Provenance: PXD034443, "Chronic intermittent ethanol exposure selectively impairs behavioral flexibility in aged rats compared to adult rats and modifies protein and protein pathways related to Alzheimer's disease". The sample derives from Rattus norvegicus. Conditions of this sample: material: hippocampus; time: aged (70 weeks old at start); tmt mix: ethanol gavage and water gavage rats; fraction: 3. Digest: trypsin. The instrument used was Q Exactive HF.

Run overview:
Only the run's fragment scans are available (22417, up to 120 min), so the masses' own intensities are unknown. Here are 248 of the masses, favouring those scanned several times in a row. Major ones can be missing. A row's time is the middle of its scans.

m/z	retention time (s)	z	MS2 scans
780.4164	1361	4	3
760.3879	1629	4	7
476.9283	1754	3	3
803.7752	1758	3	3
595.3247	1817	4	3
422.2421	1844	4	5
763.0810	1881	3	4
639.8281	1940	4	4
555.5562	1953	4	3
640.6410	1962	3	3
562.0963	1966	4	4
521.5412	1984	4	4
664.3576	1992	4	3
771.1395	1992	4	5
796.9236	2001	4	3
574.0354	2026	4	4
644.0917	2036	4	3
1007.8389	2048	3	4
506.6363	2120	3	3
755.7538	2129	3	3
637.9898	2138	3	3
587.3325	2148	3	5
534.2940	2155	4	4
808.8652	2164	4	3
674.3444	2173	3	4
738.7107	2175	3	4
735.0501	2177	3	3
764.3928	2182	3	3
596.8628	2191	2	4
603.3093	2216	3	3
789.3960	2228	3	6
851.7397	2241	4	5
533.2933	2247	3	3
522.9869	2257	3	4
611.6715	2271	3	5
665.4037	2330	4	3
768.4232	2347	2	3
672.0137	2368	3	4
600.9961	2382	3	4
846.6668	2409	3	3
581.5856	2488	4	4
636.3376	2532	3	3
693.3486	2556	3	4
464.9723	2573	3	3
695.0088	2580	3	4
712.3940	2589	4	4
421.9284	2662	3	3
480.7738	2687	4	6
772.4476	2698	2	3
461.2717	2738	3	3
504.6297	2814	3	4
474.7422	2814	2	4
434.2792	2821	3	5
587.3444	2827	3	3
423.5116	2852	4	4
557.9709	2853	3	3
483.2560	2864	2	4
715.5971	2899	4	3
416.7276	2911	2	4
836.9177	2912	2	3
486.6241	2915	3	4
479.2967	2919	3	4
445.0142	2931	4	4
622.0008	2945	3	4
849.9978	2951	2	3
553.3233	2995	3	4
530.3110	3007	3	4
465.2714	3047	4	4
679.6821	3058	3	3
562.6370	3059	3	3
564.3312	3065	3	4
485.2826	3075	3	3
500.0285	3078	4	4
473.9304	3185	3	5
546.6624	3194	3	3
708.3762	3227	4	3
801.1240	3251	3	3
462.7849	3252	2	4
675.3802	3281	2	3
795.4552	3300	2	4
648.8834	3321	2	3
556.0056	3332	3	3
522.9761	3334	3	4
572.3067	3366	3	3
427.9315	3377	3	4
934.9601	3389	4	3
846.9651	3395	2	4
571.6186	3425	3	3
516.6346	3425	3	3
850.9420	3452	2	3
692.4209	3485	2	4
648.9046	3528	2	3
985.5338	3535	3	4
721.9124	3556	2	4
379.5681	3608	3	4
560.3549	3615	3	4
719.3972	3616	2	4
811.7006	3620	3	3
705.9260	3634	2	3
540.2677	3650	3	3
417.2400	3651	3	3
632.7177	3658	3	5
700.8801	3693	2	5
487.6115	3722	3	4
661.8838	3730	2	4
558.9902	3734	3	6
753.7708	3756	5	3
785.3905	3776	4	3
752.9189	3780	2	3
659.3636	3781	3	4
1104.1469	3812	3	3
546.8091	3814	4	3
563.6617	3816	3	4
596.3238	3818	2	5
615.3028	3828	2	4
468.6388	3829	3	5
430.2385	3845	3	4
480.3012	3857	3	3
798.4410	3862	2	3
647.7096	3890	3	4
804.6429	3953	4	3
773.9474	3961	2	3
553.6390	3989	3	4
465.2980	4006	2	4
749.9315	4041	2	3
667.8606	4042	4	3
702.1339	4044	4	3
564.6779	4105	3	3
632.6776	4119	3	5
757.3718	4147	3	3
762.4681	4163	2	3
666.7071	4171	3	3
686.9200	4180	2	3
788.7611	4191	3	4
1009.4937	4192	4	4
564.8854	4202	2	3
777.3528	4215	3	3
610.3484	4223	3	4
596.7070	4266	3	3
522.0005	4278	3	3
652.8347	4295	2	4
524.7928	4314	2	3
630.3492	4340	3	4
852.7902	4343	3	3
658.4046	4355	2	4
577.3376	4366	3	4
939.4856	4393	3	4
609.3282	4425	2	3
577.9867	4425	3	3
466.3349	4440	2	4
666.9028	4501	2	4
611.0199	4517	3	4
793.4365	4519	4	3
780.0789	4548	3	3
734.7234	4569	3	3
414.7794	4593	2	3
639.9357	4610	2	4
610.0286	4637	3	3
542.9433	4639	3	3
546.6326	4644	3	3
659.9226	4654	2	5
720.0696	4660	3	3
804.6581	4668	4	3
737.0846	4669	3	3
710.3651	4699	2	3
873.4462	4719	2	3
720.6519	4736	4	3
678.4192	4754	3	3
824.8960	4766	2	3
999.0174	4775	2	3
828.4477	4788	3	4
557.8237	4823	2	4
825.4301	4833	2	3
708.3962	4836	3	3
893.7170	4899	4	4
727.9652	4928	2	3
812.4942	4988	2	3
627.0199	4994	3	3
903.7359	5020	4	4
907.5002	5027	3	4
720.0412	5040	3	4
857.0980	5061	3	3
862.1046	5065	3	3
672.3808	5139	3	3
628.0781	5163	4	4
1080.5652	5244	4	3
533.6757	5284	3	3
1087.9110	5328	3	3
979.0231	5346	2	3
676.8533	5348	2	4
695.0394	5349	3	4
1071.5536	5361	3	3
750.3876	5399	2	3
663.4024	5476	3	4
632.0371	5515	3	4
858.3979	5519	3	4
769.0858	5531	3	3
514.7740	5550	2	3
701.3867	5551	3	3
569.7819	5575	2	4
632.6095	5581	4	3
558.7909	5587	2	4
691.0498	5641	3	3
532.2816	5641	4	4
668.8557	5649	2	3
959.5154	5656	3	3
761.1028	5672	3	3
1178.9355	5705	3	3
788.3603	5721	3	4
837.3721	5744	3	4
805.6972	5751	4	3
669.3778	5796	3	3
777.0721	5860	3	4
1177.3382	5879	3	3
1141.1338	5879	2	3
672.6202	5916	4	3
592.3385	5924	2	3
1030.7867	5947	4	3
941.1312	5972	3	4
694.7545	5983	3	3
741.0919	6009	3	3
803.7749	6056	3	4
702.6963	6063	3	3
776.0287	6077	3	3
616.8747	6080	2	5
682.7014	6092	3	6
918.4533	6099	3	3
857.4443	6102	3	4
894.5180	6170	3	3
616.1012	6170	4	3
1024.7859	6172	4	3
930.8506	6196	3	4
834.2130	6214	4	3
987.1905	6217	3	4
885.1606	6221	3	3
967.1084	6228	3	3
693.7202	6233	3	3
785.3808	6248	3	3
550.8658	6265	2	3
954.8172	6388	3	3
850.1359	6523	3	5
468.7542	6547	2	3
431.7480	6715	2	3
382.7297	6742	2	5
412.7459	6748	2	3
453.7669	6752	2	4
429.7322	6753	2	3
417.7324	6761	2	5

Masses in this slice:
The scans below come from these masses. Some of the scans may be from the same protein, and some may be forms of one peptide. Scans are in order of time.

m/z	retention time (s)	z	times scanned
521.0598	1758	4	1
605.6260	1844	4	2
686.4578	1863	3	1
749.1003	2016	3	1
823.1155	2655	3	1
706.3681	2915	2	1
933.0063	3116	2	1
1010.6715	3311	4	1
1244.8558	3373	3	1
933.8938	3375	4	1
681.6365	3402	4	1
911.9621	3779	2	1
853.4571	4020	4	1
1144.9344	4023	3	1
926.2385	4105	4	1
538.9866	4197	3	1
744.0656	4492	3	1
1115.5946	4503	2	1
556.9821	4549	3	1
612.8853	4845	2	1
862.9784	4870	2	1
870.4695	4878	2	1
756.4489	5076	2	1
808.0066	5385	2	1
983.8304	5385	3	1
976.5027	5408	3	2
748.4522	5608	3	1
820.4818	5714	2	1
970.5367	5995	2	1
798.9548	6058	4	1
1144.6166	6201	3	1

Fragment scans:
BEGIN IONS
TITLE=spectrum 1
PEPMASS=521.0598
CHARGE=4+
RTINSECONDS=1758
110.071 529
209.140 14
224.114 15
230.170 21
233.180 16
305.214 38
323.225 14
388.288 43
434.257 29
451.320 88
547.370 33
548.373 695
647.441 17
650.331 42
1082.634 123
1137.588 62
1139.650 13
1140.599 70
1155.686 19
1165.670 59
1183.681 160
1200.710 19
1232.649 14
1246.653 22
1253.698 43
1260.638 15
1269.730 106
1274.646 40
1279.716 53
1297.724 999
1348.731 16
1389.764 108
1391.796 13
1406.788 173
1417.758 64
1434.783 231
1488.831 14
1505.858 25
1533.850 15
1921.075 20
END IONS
Peak labels: y1 451.320, y2 548.373, y3 647.441, b1 434.257, b3 650.331, b4 1082.634, b5 1183.681, b6 1297.724, b7 1434.783, b8 1533.850, b5-H2O 1165.670, b6-H2O 1279.716, b7-NH3 1417.758, a5 1155.686, a6 1269.730, a7 1406.788, a8 1505.858, imm. H 110.071, whole tag 305.214
Peptide call: (+304.21)-ETDK(+304.21)TNHVPK(+304.21) [0.99]
Source protein: Liprin-alpha-3 (Ppfia3, Q91Z79)

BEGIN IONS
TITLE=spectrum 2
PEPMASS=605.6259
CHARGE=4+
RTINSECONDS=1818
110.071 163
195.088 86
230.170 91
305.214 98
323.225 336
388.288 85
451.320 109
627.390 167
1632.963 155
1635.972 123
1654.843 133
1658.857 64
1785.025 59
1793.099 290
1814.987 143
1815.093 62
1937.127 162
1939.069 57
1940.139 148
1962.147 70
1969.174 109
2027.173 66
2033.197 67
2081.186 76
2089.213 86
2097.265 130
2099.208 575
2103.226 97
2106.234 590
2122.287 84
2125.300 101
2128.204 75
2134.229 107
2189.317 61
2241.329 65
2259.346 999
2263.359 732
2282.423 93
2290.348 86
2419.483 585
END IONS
Peak labels: no assignments
Peptide call: no confident match

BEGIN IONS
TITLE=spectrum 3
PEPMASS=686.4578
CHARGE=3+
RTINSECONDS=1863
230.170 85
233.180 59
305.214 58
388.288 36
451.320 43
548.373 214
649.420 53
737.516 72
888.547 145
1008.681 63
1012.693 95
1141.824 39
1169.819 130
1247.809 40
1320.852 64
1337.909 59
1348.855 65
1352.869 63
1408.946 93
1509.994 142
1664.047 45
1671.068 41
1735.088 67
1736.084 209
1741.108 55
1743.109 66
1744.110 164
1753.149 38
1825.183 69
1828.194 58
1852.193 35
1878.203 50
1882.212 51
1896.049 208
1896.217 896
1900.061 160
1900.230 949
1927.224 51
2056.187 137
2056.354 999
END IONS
Peak labels: y1 451.320, y2 548.373, y3 649.420, y6 888.547, y7 1320.852, b1 737.516, b2 1169.819, b4 1337.909, b5 1408.946, b6 1509.994, a2 1141.824, whole tag 305.214
Peptide call: (+304.21)-K(+304.21)K(+304.21)PAATPK(+304.21) [0.99]
Source protein: Histone H1.0 (H1-0, P43278)

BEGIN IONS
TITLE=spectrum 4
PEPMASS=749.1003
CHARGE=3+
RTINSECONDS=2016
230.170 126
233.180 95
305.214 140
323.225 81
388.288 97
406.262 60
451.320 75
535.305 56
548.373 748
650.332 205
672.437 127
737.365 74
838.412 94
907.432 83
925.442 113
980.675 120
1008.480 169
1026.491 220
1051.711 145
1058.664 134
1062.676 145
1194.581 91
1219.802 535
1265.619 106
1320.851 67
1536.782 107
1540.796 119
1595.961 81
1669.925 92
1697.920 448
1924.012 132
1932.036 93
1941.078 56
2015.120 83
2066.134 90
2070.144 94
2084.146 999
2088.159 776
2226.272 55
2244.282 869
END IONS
Peak labels: y1 451.320, y2 548.373, y3 980.675, y4 1051.711, y6 1219.802, y7 1320.851, y10 1595.961, b1 406.262, b2 535.305, b3 650.332, b4 737.365, b5 838.412, b6 925.442, b7 1026.491, b9 1194.581, b10 1265.619, b11 1697.920, b6-H2O 907.432, b7-H2O 1008.480, a11 1669.925, int(PAAK(+304.21)) 672.437, whole tag 305.214
Peptide call: (+304.21)-TEN(+0.98)STSTPAAK(+304.21)PK(+304.21) [0.99]
Source protein: Histone H1.0 (H1-0, P43278)

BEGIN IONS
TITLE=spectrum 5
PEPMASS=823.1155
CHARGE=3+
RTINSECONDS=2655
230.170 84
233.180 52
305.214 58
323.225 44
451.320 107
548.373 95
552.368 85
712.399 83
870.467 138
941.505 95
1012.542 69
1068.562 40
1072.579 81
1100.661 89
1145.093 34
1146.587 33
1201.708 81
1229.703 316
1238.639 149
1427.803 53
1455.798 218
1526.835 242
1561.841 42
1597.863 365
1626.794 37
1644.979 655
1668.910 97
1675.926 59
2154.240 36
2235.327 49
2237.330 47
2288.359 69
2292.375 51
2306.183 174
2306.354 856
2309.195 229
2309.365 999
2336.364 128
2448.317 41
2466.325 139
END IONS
Peak labels: y1 451.320, y2 552.368, y3 712.399, y5 870.467, y6 941.505, y7 1012.542, y9 1238.639, b4 1100.661, b5 1229.703, b7 1455.798, b8 1526.835, b9 1597.863, b10 1668.910, a5 1201.708, a7 1427.803, whole tag 305.214
Peptide call: (+304.21)-K(+304.21)FSEEPEAAASC(+57.02)TK(+304.21) [0.99]
Source protein: Nucleolar protein 56 (Nop56, F7FCF9)

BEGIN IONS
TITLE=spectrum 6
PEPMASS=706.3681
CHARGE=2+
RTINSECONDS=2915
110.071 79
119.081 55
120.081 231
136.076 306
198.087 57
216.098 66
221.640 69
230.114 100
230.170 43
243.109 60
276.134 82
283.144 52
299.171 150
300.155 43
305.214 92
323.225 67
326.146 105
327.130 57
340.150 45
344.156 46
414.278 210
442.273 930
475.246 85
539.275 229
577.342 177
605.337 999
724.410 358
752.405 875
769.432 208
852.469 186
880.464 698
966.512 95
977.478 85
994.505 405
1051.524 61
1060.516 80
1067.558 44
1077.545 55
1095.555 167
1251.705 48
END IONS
Peak labels: b1 442.273, b2 605.337, b3 752.405, b4 880.464, b5 994.505, b6 1095.555, y3-H2O 299.171, y3-NH3 300.155, b5-NH3 977.478, b6-H2O 1077.545, b6-H2O 2+ 539.275, a1 414.278, a2 577.342, a3 724.410, a4 852.469, a5 966.512, a6 1067.558, int(NT-H2O) 198.087, int(NT) 216.098, int(TQ) 230.114, int(QN) 243.109, int(FQ) 276.134, int(QNT-H2O) 326.146, int(QNT) 344.156, imm. H 110.071, imm. F 120.081, imm. Y 136.076, whole tag 305.214
Peptide call: (+304.21)-HYFQNTQGL [0.98]
Source protein: ADP-ribosylation factor 1 (Arf1, P84079) (or a close relative)

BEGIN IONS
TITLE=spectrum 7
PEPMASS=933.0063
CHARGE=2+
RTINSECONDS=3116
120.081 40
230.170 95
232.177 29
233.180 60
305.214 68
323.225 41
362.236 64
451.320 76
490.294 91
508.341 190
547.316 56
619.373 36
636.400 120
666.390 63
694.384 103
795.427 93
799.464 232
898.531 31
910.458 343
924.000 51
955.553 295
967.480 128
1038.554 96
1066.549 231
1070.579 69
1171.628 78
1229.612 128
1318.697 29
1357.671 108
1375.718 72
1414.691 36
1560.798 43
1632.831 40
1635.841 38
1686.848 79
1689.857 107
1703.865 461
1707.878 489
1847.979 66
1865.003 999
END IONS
Peak labels: y1 451.320, y2 508.341, y3 636.400, y4 799.464, y5 898.531, y6 955.553, y7 1070.579, y8 1171.628, y9 1318.697, y10 1375.718, b1 362.236, b2 490.294, b3 547.316, b4 694.384, b5 795.427, b6 910.458, b7 967.480, b8 1066.549, b9 1229.612, b10 1357.671, b11 1414.691, y3-NH3 619.373, a4 666.390, a8 1038.554, p-H2O 2+ 924.000, p 1865.003, imm. F 120.081, whole tag 305.214
Peptide call: (+304.21)-GQGFTDGVYQGK(+304.21) [0.99]
Source protein: Ubiquitin carboxyl-terminal hydrolase CYLD (Cyld, Q66H62)

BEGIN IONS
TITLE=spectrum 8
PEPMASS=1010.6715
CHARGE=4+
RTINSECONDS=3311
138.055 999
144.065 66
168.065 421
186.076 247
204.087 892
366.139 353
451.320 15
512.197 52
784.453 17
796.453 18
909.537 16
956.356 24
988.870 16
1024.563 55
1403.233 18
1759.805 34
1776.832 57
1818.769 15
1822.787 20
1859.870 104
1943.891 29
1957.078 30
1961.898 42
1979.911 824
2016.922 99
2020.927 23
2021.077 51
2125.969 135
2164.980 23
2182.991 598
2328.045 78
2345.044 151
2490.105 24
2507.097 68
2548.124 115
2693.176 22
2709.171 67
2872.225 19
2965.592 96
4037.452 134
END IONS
Peak labels: b5 796.453, b6 909.537, b7 1024.563, oxonium HexNAc fragment 138.055, oxonium HexNAc fragment 144.065, oxonium HexNAc-2H2O 168.065, oxonium HexNAc-H2O 186.076, oxonium HexNAc 204.087, oxonium HexHexNAc 366.139, oxonium HexHexNAcFuc 512.197, Y0 1776.832, Y1 1979.911, Y1+Fuc 2125.969, Y2 2182.991, Y3 2345.044, Y4 2507.097
Peptide call: (+304.21)-SFSGLLDC(+57.02)GNC(+57.02)SR carrying about 2263 Da of N-glycan of unsettled composition [0.90]
Source protein: Voltage-dependent calcium channel subunit alpha-2/delta-1 (Cacna2d1, P54290)

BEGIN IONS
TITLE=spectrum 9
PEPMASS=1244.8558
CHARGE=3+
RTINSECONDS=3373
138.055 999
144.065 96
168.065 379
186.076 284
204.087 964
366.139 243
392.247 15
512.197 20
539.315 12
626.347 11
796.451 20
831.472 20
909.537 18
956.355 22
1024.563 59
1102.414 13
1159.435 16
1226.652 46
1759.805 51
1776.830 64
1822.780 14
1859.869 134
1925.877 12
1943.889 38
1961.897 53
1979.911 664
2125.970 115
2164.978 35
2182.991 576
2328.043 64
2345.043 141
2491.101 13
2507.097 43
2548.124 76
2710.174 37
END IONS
Peak labels: b1 392.247, b2 539.315, b3 626.347, b5 796.451, b6 909.537, b7 1024.563, oxonium HexNAc fragment 138.055, oxonium HexNAc fragment 144.065, oxonium HexNAc-2H2O 168.065, oxonium HexNAc-H2O 186.076, oxonium HexNAc 204.087, oxonium HexHexNAc 366.139, oxonium HexHexNAcFuc 512.197, Y0 1776.830, Y1 1979.911, Y1+Fuc 2125.970, Y2 2182.991, Y3 2345.043, Y4 2507.097
Peptide call: (+304.21)-SFSGLLDC(+57.02)GNC(+57.02)SR with an N-glycan of about 1956 Da, composition not settled [0.90]
Source protein: Voltage-dependent calcium channel subunit alpha-2/delta-1 (Cacna2d1, P54290)

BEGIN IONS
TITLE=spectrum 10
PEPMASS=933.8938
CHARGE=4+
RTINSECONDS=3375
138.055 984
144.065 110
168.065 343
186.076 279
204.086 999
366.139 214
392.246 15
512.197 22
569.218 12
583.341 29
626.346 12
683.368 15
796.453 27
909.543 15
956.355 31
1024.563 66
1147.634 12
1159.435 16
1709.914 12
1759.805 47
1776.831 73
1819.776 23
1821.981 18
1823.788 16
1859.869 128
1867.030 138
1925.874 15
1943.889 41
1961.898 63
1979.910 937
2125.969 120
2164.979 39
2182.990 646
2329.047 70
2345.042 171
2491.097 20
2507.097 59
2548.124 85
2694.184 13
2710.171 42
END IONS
Peak labels: b1 392.246, b3 626.346, b4 683.368, b5 796.453, b6 909.543, b7 1024.563, oxonium HexNAc fragment 138.055, oxonium HexNAc fragment 144.065, oxonium HexNAc-2H2O 168.065, oxonium HexNAc-H2O 186.076, oxonium HexNAc 204.086, oxonium HexHexNAc 366.139, oxonium HexHexNAcFuc 512.197, Y0 1776.831, Y1 1979.910, Y1+Fuc 2125.969, Y2 2182.990, Y2+Fuc 2329.047, Y3 2345.042, Y4 2507.097
Peptide call: (+304.21)-SFSGLLDC(+57.02)GNC(+57.02)SR carrying about 1956 Da of N-glycan of unsettled composition [0.90]
Source protein: Voltage-dependent calcium channel subunit alpha-2/delta-1 (Cacna2d1, P54290)

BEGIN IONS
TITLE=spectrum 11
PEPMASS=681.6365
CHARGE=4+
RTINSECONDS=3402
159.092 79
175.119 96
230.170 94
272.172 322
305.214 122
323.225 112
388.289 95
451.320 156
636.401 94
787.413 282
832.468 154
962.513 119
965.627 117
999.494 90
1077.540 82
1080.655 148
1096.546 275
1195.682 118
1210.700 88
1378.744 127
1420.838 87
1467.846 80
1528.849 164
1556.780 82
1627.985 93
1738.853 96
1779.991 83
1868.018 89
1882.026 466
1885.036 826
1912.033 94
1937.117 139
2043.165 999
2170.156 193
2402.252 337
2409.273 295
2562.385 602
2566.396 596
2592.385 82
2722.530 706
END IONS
Peak labels: y1 175.119, y2 272.172, y6 787.413, y8 999.494, y9 1096.546, y10 1528.849, b3 965.627, b4 1080.655, b5 1195.682, b6 1627.985, b9 1937.117, whole tag 305.214
Peptide call: (+304.21)-K(+304.21)LDDDK(+304.21)PPDIC(+57.02)LEPR [0.99]
Source protein: PHD finger protein 24 (Phf24, A0A8I6GMB9)

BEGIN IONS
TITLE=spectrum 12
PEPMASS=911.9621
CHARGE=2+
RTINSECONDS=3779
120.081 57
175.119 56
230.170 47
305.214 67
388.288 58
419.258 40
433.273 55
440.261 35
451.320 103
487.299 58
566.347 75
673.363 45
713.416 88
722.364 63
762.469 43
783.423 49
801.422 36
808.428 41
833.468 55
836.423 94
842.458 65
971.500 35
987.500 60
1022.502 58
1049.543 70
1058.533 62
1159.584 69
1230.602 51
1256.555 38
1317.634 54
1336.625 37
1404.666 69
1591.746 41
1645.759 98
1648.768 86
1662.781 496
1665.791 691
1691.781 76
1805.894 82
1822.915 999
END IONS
Peak labels: y1 175.119, y4 487.299, y6 673.363, y7 801.422, y8 987.500, y10 1230.602, y11 1317.634, y12 1404.666, b1 419.258, b5 836.423, b6 1022.502, b9 1336.625, a5 808.428, p 1822.915, whole tag 305.214
Peptide call: (+304.21)-NSSGWWQGELQAR [0.99]
Source protein: Intersectin 2 (Itsn2, A0A8I6A8K6)

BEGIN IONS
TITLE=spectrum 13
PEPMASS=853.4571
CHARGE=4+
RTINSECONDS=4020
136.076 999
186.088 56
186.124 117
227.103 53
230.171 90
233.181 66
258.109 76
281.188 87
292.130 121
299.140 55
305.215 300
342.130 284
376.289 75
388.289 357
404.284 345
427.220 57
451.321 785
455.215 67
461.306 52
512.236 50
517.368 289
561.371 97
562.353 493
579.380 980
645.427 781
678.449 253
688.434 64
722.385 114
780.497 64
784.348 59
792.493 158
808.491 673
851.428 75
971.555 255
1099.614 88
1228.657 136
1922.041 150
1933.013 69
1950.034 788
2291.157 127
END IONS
Peak labels: y1 451.321, y2 579.380, y3 678.449, y4 792.493, b1 404.284, b2 517.368, b3 645.427, b4 808.491, b5 971.555, b6 1099.614, b7 1228.657, b10 1950.034, b13 2291.157, y2-H2O 561.371, y2-NH3 562.353, b10-NH3 1933.013, a1 376.289, a4 780.497, a10 1922.041, int(AN) 186.088, int(PE) 227.103, int(QE) 258.109, int(QY) 292.130, int(PED) 342.130, int(PEDL) 455.215, int(PEDLG) 512.236, int(C(+57.02)EK(+304.21)) 722.385, int(EC(+57.02)EK(+304.21)) 851.428, imm. Y 136.076, whole tag 305.215
Peptide call: (+304.21)-VLQYYQEC(+57.02)EK(+304.21)PEDLGSANVQK(+304.21) [0.99]
Source protein: Mitochondrial carrier homolog 2 (C. elegans) (Predicted), isoform CRA_b (Mtch2_predicted, A6HN83)

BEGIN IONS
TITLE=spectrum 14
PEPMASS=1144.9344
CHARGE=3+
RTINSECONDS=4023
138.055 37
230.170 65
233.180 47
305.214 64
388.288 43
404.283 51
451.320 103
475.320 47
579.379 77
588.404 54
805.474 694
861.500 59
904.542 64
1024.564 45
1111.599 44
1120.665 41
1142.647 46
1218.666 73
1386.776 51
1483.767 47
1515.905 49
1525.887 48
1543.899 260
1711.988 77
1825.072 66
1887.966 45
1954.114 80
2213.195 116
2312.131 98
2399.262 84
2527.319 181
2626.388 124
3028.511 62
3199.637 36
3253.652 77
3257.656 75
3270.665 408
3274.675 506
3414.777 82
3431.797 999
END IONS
Peak labels: y1 451.320, y2 579.379, y8 1120.665, y11 1483.767, b1 404.283, whole tag 305.214
Peptide call: (+304.21)-VLQYYQEC(+57.02)EK(+304.21)PEDLGSANVQK(+304.21) + a sodium ion in place of a proton (+21.982 Da) (site open) [0.40]
Source protein: Mitochondrial carrier homolog 2 (C. elegans) (Predicted), isoform CRA_b (Mtch2_predicted, A6HN83), if the peptide is right

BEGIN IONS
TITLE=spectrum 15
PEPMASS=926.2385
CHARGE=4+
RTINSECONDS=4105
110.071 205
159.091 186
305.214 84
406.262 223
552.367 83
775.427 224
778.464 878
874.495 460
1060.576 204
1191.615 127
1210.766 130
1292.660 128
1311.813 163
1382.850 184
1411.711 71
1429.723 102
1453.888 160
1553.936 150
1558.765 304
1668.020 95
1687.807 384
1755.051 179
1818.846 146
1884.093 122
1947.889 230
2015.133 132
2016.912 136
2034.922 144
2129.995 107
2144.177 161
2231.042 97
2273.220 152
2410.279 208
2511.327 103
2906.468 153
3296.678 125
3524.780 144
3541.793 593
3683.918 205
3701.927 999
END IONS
Peak labels: y2 552.367, y4 778.464, y5 1210.766, y6 1311.813, y7 1382.850, y8 1453.888, y10 1668.020, y11 1755.051, y12 1884.093, y13 2015.133, y14 2144.177, y15 2273.220, y16 2410.279, y17 2511.327, y24 3296.678, b1 406.262, b5 775.427, b6 874.495, b7 1060.576, b8 1191.615, b9 1292.660, b10 1429.723, b11 1558.765, b12 1687.807, b13 1818.846, b14 1947.889, b15 2034.922, b10-H2O 1411.711, b15-H2O 2016.912, b16-H2O 2129.995, b17-H2O 2231.042, b21-H2O 2906.468, p 3701.927, imm. H 110.071, imm. W 159.091, whole tag 305.214
Peptide call: (+304.21)-TPTGNVWMTHEEMESLTAATK(+304.21)PETK(+304.21) [0.99]
Source protein: Liprin-alpha-3 (Ppfia3, Q91Z79)

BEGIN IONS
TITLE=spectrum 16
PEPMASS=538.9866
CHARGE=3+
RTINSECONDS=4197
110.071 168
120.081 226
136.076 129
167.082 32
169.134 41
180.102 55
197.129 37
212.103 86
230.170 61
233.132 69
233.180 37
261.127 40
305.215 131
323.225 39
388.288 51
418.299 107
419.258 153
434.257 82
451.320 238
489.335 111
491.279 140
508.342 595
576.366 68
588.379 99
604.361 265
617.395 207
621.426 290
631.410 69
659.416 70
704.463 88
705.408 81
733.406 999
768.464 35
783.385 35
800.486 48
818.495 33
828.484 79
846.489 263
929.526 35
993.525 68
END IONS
Peak labels: y1 451.320, y2 508.342, y3 621.426, y4 768.464, b1 434.257, b2 491.279, b3 604.361, b4 733.406, b5 846.489, b6 993.525, y4-CH4SO 704.463, b5-H2O 828.484, b6-CH4SO 929.526, a3 576.366, a4 705.408, a5 818.495, int(IM(+15.99)-CO) 233.132, int(IM(+15.99)) 261.127, whole tag 305.215
Peptide call: (+304.21)-EGLEIM(+15.99)IGK(+304.21) at M+1 [0.99]
Source protein: Ubiquitin carboxyl-terminal hydrolase CYLD (Cyld, Q66H62)

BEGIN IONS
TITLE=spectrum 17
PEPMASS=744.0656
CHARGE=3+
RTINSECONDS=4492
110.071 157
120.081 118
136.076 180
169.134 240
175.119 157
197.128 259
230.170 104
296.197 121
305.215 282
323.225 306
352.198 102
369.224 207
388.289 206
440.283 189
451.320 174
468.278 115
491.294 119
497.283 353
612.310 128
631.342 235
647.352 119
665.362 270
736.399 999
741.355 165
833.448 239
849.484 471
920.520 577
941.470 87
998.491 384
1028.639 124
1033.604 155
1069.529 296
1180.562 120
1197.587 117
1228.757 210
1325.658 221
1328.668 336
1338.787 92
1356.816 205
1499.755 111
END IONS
Peak labels: y1 175.119, y3 369.224, y5 497.283, y6 612.310, y7 741.355, y9 941.470, y10 998.491, y11 1069.529, y12 1197.587, b3 665.362, b4 736.399, b5 849.484, b6 920.520, b7 1033.604, y3-NH3 352.198, y12-NH3 1180.562, b3-H2O 647.352, whole tag 305.215
Peptide call: (+304.21)-MTQALALQAGSLEDGAPPR [0.99]
Source protein: Liprin-alpha-3 (Ppfia3, Q91Z79)

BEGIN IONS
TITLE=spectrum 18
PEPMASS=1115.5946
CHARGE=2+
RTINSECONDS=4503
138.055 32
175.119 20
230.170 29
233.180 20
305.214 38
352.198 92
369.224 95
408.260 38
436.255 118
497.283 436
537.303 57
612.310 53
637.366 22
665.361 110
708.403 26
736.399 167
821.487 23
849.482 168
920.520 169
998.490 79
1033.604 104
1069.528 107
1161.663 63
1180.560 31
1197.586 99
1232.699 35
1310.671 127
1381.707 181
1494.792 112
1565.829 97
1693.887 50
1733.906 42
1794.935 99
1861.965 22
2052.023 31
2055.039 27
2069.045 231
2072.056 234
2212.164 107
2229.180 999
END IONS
Same neutral mass as scan 17, at another charge and at about the same time. Shared peaks include that scan's b7, y1, y3, y5, y6, y10, y11 and y12.
Peak labels: y1 175.119, y3 369.224, y5 497.283, y6 612.310, y10 998.490, y11 1069.528, y12 1197.586, y13 1310.671, y14 1381.707, y15 1494.792, y16 1565.829, y17 1693.887, y18 1794.935, b1 436.255, b2 537.303, b3 665.361, b4 736.399, b5 849.482, b6 920.520, b7 1033.604, b8 1161.663, b9 1232.699, b14 1733.906, b16 1861.965, y3-NH3 352.198, y12-NH3 1180.560, a1 408.260, a3 637.366, a4 708.403, a5 821.487, whole tag 305.214
Peptide call: (+304.21)-MTQALALQAGSLEDGAPPR [0.99]
Source protein: Liprin-alpha-3 (Ppfia3, Q91Z79)

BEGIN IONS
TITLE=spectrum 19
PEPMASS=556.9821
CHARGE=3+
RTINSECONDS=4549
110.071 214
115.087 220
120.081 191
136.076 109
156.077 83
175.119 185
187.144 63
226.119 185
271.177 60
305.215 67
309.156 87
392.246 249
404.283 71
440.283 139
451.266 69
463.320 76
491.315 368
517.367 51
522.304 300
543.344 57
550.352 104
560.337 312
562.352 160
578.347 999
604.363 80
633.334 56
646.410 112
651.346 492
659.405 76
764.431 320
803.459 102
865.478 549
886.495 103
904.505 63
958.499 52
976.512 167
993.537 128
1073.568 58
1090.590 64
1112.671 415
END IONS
Peak labels: y1 175.119, y3 451.266, y4 522.304, y5 651.346, y6 764.431, y7 865.478, y8 993.537, y9 1090.590, b1 392.246, b2 491.315, b3 578.347, b5 803.459, b6 904.505, y2-NH3 271.177, y5-H2O 633.334, y8-NH3 976.512, y9-NH3 1073.568, b3-H2O 560.337, b6-H2O 886.495, a2 463.320, a3 550.352, int(PQ) 226.119, imm. Y 136.076, whole tag 305.215
Peptide call: (+304.21)-SVSPQTLEAYIR at M+1 [0.99]
Source protein: Spastin (Spast, B2RYN7)

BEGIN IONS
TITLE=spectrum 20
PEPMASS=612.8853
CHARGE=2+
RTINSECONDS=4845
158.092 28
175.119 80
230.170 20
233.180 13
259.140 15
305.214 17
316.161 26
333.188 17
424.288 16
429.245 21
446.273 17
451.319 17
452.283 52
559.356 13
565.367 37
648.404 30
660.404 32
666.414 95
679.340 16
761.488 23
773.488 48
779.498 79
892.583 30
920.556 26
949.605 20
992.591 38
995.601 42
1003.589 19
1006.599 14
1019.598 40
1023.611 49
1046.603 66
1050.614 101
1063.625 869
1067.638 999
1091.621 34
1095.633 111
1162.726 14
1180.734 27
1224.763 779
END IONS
Peak labels: y1 175.119, y3 333.188, y4 446.273, y5 559.356, y6 660.404, y7 773.488, b1 452.283, b2 565.367, b3 666.414, b4 779.498, b5 892.583, b6 949.605, y1-NH3 158.092, y2-NH3 259.140, y3-NH3 316.161, y4-NH3 429.245, b3-H2O 648.404, b4-H2O 761.488, a1 424.288, p 1224.763, whole tag 305.214
Peptide call: (+304.21)-FITILGTR [0.99]
Source protein: Annexin A5 (Anxa5, P14668)

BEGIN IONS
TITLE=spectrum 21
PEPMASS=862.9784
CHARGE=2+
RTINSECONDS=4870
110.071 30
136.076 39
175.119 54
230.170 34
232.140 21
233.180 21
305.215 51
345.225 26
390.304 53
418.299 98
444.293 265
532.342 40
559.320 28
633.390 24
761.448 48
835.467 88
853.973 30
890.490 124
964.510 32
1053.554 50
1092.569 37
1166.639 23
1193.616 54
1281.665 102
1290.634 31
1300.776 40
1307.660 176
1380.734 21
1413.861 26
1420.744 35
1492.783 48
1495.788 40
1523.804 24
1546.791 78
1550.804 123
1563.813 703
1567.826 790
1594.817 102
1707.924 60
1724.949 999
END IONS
Peak labels: y1 175.119, y2 232.140, y3 345.225, y4 444.293, y5 559.320, y7 835.467, y8 964.510, y9 1092.569, y10 1193.616, y11 1307.660, b1 418.299, b2 532.342, b3 633.390, b4 761.448, b5 890.490, b6 1053.554, b7 1166.639, b8 1281.665, b9 1380.734, y11-NH3 1290.634, a1 390.304, p-H2O 2+ 853.973, p 1724.949, imm. Y 136.076, whole tag 305.215
Peptide call: (+304.21)-INTQEYLDVLGR [0.99]
Source protein: Voltage-dependent calcium channel subunit alpha-2/delta-1 (Cacna2d1, P54290) (or a close relative)

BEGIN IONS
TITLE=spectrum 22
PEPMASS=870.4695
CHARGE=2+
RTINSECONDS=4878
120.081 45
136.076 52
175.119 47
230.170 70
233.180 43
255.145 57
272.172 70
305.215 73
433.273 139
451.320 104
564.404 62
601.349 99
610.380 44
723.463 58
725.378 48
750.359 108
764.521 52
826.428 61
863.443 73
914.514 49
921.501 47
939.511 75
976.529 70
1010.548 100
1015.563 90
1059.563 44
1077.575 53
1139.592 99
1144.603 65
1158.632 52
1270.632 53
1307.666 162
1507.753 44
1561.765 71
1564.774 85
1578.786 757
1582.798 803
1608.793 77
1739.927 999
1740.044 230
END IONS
Peak labels: y1 175.119, y2 272.172, y5 601.349, y8 914.514, y9 1015.563, y10 1144.603, y11 1307.666, b1 433.273, b3 725.378, b4 826.428, b5 939.511, b6 1010.548, b7 1139.592, b8 1270.632, y2-NH3 255.145, b5-H2O 921.501, p 1739.927, imm. Y 136.076, whole tag 305.215
Peptide call: (+304.21)-QYETLAEMVVPR [0.99]
Source protein: V-type proton ATPase subunit C 1 (Atp6v1c1, Q5FVI6)
Probably mixed in: (+304.21)-QSDDILTVLK(+304.21), charge 2, m/z 870.52; its peaks: y1 451.320, y2 564.404, b4 750.359, y4 764.521, b5 863.443, b6 976.529, b7 1077.575

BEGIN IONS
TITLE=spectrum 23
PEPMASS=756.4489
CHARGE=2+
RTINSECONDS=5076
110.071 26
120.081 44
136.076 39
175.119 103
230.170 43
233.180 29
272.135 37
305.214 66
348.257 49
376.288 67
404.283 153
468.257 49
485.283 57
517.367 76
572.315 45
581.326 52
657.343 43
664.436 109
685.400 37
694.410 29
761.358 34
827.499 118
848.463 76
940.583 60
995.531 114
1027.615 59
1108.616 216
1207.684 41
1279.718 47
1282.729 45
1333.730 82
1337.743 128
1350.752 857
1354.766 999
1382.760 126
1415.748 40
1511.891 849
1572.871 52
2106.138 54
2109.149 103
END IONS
Peak labels: y1 175.119, y4 485.283, y5 572.315, y6 685.400, y7 848.463, y8 995.531, y9 1108.616, b1 404.283, b2 517.367, b3 664.436, b4 827.499, b5 940.583, b6 1027.615, y2-NH3 272.135, y4-NH3 468.257, a1 376.288, p 1511.891, imm. F 120.081, imm. Y 136.076, whole tag 305.214
Peptide call: (+304.21)-VLFYISPVNR [0.99]
Source protein: AVL9 cell migration associated (Avl9, A0ABK0LC07)

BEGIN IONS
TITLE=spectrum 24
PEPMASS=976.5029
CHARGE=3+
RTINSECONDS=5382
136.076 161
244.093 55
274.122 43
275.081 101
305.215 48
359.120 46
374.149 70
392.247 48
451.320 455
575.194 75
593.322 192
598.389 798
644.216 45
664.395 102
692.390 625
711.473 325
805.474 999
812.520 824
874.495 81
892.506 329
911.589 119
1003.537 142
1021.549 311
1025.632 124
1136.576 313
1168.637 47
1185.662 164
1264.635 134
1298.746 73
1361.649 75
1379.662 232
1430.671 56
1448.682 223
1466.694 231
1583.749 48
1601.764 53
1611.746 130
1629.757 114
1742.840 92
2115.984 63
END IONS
Peak labels: y1 451.320, y2 598.389, y3 711.473, y4 812.520, y5 911.589, y6 1025.632, y7 1185.662, y8 1298.746, b1 392.247, b3 593.322, b4 692.390, b5 805.474, b6 892.506, b7 1021.549, b8 1136.576, b9 1264.635, b10 1379.662, b11 1466.694, b12 1629.757, b13 1742.840, b16 2115.984, y7-NH3 1168.637, b6-H2O 874.495, b7-H2O 1003.537, b10-H2O 1361.649, b11-H2O 1448.682, b12-H2O 1611.746, a4 664.395, a12 1601.764, int(DQ) 244.093, int(LC(+57.02)) 274.122, int(C(+57.02)N) 275.081, int(DQD) 359.120, int(C(+57.02)NV) 374.149, imm. Y 136.076, whole tag 305.215
Peptide call: (+304.21)-SSNVLSEDQDSYLC(+57.02)NVTLFK(+304.21) [0.99]
Source protein: V-type proton ATPase subunit C 1 (Atp6v1c1, Q5FVI6)

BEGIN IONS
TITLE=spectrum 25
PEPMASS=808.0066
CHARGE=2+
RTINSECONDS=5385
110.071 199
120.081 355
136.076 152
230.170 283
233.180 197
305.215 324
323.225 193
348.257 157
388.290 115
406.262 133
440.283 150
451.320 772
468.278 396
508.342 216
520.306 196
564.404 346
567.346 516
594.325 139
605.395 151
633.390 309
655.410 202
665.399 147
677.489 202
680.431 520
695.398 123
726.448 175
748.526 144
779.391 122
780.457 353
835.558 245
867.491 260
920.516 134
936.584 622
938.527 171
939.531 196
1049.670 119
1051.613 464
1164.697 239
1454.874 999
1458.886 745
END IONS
Peak labels: y1 451.320, y2 564.404, y3 677.489, y4 748.526, y5 835.558, b1 406.262, b2 520.306, b3 633.390, b4 780.457, b5 867.491, b6 938.527, b7 1051.613, b8 1164.697, b6-H2O 920.516, a3 605.395, imm. F 120.081, whole tag 305.215, b6 M+1 939.531
Peptide call: (+304.21)-TNLFSALIK(+304.21) [0.99]
Source protein: Tyrosine-protein kinase (Q2PYT3)

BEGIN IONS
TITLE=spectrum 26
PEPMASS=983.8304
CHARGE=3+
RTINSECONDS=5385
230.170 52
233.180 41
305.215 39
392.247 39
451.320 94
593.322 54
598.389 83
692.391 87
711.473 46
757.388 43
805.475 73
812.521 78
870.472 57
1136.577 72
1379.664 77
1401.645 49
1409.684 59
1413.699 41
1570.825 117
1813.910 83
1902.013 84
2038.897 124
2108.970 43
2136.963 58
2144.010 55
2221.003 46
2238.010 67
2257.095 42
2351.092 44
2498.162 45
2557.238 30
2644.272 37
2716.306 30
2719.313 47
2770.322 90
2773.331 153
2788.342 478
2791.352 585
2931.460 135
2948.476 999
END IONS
Relative to scan 24, the neutral mass is about 21.98 Da heavier. Recurring here: that scan's b3, b4, b5, b8, y1, y2, y3 and y4. Moved by the same mass: scan 24's b10 to 1401.645.
Peak labels: y1 451.320, y2 598.389, y3 711.473, y4 812.521, y12 1813.910, b1 392.247, b3 593.322, b4 692.391, b5 805.475, b8 1136.577, b10 1401.645, b15 2038.897, b17-H2O 2221.003, whole tag 305.215
Peptide call: (+304.21)-SSNVLSEDQDSYLC(+57.02)NVTLFK(+304.21) + a sodium ion in place of a proton (+21.982 Da) (site open) [0.90]
Source protein: V-type proton ATPase subunit C 1 (Atp6v1c1, Q5FVI6)

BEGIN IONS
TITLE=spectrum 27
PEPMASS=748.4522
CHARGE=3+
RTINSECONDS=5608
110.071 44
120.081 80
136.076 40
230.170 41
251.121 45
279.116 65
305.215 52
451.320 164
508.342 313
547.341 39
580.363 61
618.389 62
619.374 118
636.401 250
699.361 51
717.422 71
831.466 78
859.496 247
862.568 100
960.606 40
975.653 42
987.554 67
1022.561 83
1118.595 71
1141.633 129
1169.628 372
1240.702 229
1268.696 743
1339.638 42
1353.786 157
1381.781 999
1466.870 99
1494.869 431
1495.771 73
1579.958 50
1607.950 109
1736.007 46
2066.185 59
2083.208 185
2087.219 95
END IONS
Peak labels: y1 451.320, y2 508.342, y3 636.401, y5 862.568, y6 975.653, b5 859.496, b6 1022.561, b7 1169.628, b8 1268.696, b9 1381.781, b10 1494.869, b11 1607.950, b12 1736.007, y3-H2O 618.389, y3-NH3 619.374, a7 1141.633, a8 1240.702, a9 1353.786, a10 1466.870, a11 1579.958, imm. F 120.081, imm. Y 136.076, whole tag 305.215
Peptide call: (+304.21)-SRPVDYFVLLLQGK(+304.21) [0.99]
Source protein: Metal transporter (Cnnm1, A0A8I6G7K3)

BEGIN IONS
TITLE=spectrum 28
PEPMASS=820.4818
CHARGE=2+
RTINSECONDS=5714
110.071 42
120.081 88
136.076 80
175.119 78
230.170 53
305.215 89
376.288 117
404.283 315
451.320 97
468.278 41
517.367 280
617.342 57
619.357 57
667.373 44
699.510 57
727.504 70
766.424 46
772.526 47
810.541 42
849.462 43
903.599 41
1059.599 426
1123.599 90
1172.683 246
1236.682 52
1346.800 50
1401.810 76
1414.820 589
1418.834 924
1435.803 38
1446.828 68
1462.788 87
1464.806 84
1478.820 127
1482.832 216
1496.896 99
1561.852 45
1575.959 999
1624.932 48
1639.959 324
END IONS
Peak labels: y1 175.119, y5 619.357, y6 766.424, y9 1123.599, y10 1236.682, b1 404.283, b2 517.367, b4 727.504, y7-CH4SO 849.462, y9-CH4SO 1059.599, y10-CH4SO 1172.683, b5-CH4SO 810.541, a1 376.288, a4 699.510, p 1639.959, imm. F 120.081, imm. Y 136.076, whole tag 305.215
Peptide call: (+304.21)-VLPIM(+15.99)FPALYR [0.99]
Source protein: Serine/threonine-protein phosphatase 2A 56 kDa regulatory subunit (Ppp2r5d, A0A8I6A6K6)

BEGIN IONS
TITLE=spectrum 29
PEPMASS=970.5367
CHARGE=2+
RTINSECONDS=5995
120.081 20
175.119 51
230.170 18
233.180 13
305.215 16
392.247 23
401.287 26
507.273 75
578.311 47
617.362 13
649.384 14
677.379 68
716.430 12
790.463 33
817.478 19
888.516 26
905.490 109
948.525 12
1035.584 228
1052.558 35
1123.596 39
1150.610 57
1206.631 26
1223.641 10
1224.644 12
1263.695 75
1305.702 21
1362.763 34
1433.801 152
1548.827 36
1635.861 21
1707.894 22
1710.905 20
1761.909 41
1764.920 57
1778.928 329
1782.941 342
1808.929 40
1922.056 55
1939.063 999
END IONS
Peak labels: y1 175.119, y3 401.287, y5 617.362, y6 716.430, y7 817.478, y8 888.516, y9 1035.584, y10 1150.610, y11 1263.695, y12 1362.763, y13 1433.801, y14 1548.827, b1 392.247, b2 507.273, b3 578.311, b4 677.379, b5 790.463, b6 905.490, b7 1052.558, b8 1123.596, b9 1224.644, b9-H2O 1206.631, b10-H2O 1305.702, a4 649.384, imm. F 120.081, whole tag 305.215
Peptide call: (+304.21)-SDAVLDFATVSEILR [0.99]
Source protein: Metal transporter (Cnnm1, A0A8I6G7K3)

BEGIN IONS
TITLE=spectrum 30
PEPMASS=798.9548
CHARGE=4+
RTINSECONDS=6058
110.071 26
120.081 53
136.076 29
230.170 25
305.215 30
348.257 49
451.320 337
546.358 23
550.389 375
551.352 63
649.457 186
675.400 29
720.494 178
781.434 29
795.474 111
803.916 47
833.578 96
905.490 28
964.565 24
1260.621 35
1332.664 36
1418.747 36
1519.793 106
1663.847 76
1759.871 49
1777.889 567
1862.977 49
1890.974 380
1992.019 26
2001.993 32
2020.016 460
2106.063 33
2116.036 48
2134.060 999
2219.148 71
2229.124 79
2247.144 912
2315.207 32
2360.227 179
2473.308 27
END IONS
Peak labels: y1 451.320, y2 550.389, y3 649.457, y4 720.494, y5 833.578, b2 546.358, b3 675.400, b5 905.490, b9 1418.747, b10 1519.793, b11 2+ 803.916, b12 1663.847, b13 1777.889, b14 1890.974, b15 2020.016, b16 2134.060, b17 2247.144, b18 2360.227, b19 2473.308, b13-H2O 1759.871, b15-H2O 2001.993, b16-H2O 2116.036, b17-H2O 2229.124, a14 1862.977, a15 1992.019, a16 2106.063, a17 2219.148, whole tag 305.215
Peptide call: (+304.21)-QIEETIDRETSGNLENLLLAVVK(+304.21) [0.99]
Source protein: Annexin A5 (Anxa5, P14668)

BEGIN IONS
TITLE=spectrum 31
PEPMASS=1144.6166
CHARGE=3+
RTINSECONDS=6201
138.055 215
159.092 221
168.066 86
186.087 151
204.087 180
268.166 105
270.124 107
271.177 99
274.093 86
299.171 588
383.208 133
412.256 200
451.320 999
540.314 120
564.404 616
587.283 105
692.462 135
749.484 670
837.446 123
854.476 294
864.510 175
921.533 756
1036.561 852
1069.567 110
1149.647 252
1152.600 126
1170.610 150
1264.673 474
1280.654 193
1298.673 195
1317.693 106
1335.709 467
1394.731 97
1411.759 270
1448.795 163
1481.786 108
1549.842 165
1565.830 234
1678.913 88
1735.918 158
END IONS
Peak labels: y1 451.320, y2 564.404, y3 692.462, y4 749.484, y5 864.510, y6 921.533, y7 1036.561, y8 1149.647, y9 1264.673, y10 1335.709, y11 1448.795, y12 1549.842, y13 1735.918, b2 186.087, b3 299.171, b4 412.256, b5 540.314, b8 854.476, b10 1069.567, b11 1170.610, b12 1298.673, b13 1411.759, y10-H2O 1317.693, b8-NH3 837.446, b11-H2O 1152.600, b12-H2O 1280.654, b13-NH3 1394.731, b15-H2O 1565.830, b16-H2O 1678.913, a3 271.177, imm. W 159.092
Peptide call: NALLQSNLSQTQLATIWTLADIDGDGQLK(+304.21) [0.99]
Source protein: Intersectin 2 (Itsn2, A0A8I6A8K6)

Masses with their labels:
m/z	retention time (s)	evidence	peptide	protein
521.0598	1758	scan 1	(+304.21)-ETDK(+304.21)TNHVPK(+304.21)	Ppfia3
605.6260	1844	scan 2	no label	-
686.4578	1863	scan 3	(+304.21)-K(+304.21)K(+304.21)PAATPK(+304.21)	H1-0
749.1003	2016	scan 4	(+304.21)-TEN(+0.98)STSTPAAK(+304.21)PK(+304.21)	H1-0
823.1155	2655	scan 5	(+304.21)-K(+304.21)FSEEPEAAASC(+57.02)TK(+304.21)	Nop56
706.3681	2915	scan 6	(+304.21)-HYFQNTQGL	Arf1 (or a close relative)
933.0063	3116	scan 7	(+304.21)-GQGFTDGVYQGK(+304.21)	Cyld
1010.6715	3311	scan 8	(+304.21)-SFSGLLDC(+57.02)GNC(+57.02)SR with an N-glycan of about 2263 Da, composition not settled	Cacna2d1
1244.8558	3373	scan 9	(+304.21)-SFSGLLDC(+57.02)GNC(+57.02)SR plus an N-glycan near 1956 Da; its composition is open	Cacna2d1
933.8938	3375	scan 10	(+304.21)-SFSGLLDC(+57.02)GNC(+57.02)SR plus an N-glycan near 1956 Da; its composition is open	Cacna2d1
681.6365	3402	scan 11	(+304.21)-K(+304.21)LDDDK(+304.21)PPDIC(+57.02)LEPR	Phf24
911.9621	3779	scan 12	(+304.21)-NSSGWWQGELQAR	Itsn2
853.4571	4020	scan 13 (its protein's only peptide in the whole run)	(+304.21)-VLQYYQEC(+57.02)EK(+304.21)PEDLGSANVQK(+304.21)	Mitochondrial carrier homolog 2 (C. elegans) (Predicted), isoform CRA_b (A6HN83) (rests on one peptide)
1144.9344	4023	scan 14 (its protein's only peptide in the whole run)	(+304.21)-VLQYYQEC(+57.02)EK(+304.21)PEDLGSANVQK(+304.21) with a sodium ion in place of a proton (+21.982 Da) (unlocalised) (only a guess)	Mitochondrial carrier homolog 2 (C. elegans) (Predicted), isoform CRA_b (A6HN83), if the peptide is right (rests on one peptide)
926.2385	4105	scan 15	(+304.21)-TPTGNVWMTHEEMESLTAATK(+304.21)PETK(+304.21)	Ppfia3
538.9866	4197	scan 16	(+304.21)-EGLEIM(+15.99)IGK(+304.21) at M+1	Cyld
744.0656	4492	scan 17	(+304.21)-MTQALALQAGSLEDGAPPR	Ppfia3
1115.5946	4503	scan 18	(+304.21)-MTQALALQAGSLEDGAPPR	Ppfia3
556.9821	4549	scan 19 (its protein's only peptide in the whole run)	(+304.21)-SVSPQTLEAYIR at M+1	Spast (rests on one peptide)
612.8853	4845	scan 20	(+304.21)-FITILGTR	Anxa5
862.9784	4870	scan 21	(+304.21)-INTQEYLDVLGR	Cacna2d1 (or a close relative)
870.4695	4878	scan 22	(+304.21)-QYETLAEMVVPR	Atp6v1c1
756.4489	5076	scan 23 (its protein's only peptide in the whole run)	(+304.21)-VLFYISPVNR	Avl9 (rests on one peptide)
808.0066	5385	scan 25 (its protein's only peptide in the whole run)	(+304.21)-TNLFSALIK(+304.21)	Tyrosine-protein kinase (Q2PYT3) (rests on one peptide)
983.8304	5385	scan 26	(+304.21)-SSNVLSEDQDSYLC(+57.02)NVTLFK(+304.21) with a sodium ion in place of a proton (+21.982 Da); the site is not settled	Atp6v1c1
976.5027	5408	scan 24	(+304.21)-SSNVLSEDQDSYLC(+57.02)NVTLFK(+304.21)	Atp6v1c1
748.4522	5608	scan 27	(+304.21)-SRPVDYFVLLLQGK(+304.21)	Cnnm1
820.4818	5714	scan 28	(+304.21)-VLPIM(+15.99)FPALYR	Ppp2r5d
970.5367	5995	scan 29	(+304.21)-SDAVLDFATVSEILR	Cnnm1
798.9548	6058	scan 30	(+304.21)-QIEETIDRETSGNLENLLLAVVK(+304.21)	Anxa5
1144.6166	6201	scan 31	NALLQSNLSQTQLATIWTLADIDGDGQLK(+304.21)	Itsn2

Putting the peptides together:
- Scans 1, 15, 17 and 18: 3 peptides of Liprin-alpha-3 (Ppfia3, Q91Z79). These scans cover residues 686-695, 725-743 and 913-937 of its 1192 residues.
- Scans 3 and 4: 2 peptides of Histone H1.0 (H1-0, P43278). These scans cover residues 2-14 and 148-155 of its 194 residues.
- Scans 7 and 16: 2 peptides of Ubiquitin carboxyl-terminal hydrolase CYLD (Cyld, Q66H62). These scans cover residues 173-184 and 579-587 of its 953 residues.
- Scans 8, 9, 10 and 21: 2 peptides of Voltage-dependent calcium channel subunit alpha-2/delta-1 (Cacna2d1, P54290). These scans cover residues 420-431 and 977-989 of its 1091 residues. 1 of the peptides could also come from a close relative.
- Scans 12 and 31: 2 peptides of Intersectin 2 (Itsn2, A0A8I6A8K6). These scans cover residues 271-299 and 1105-1117 of its 1716 residues.
- Scans 20 and 30: 2 peptides of Annexin A5 (Anxa5, P14668). These scans cover residues 192-199 and 218-240 of its 319 residues.
- Scans 22, 24 and 26: 2 peptides of V-type proton ATPase subunit C 1 (Atp6v1c1, Q5FVI6). These scans cover residues 200-231 of its 382 residues.
- Scans 27 and 29: 2 peptides of Metal transporter (Cnnm1, A0A8I6G7K3). These scans cover residues 444-458 and 665-678 of its 970 residues.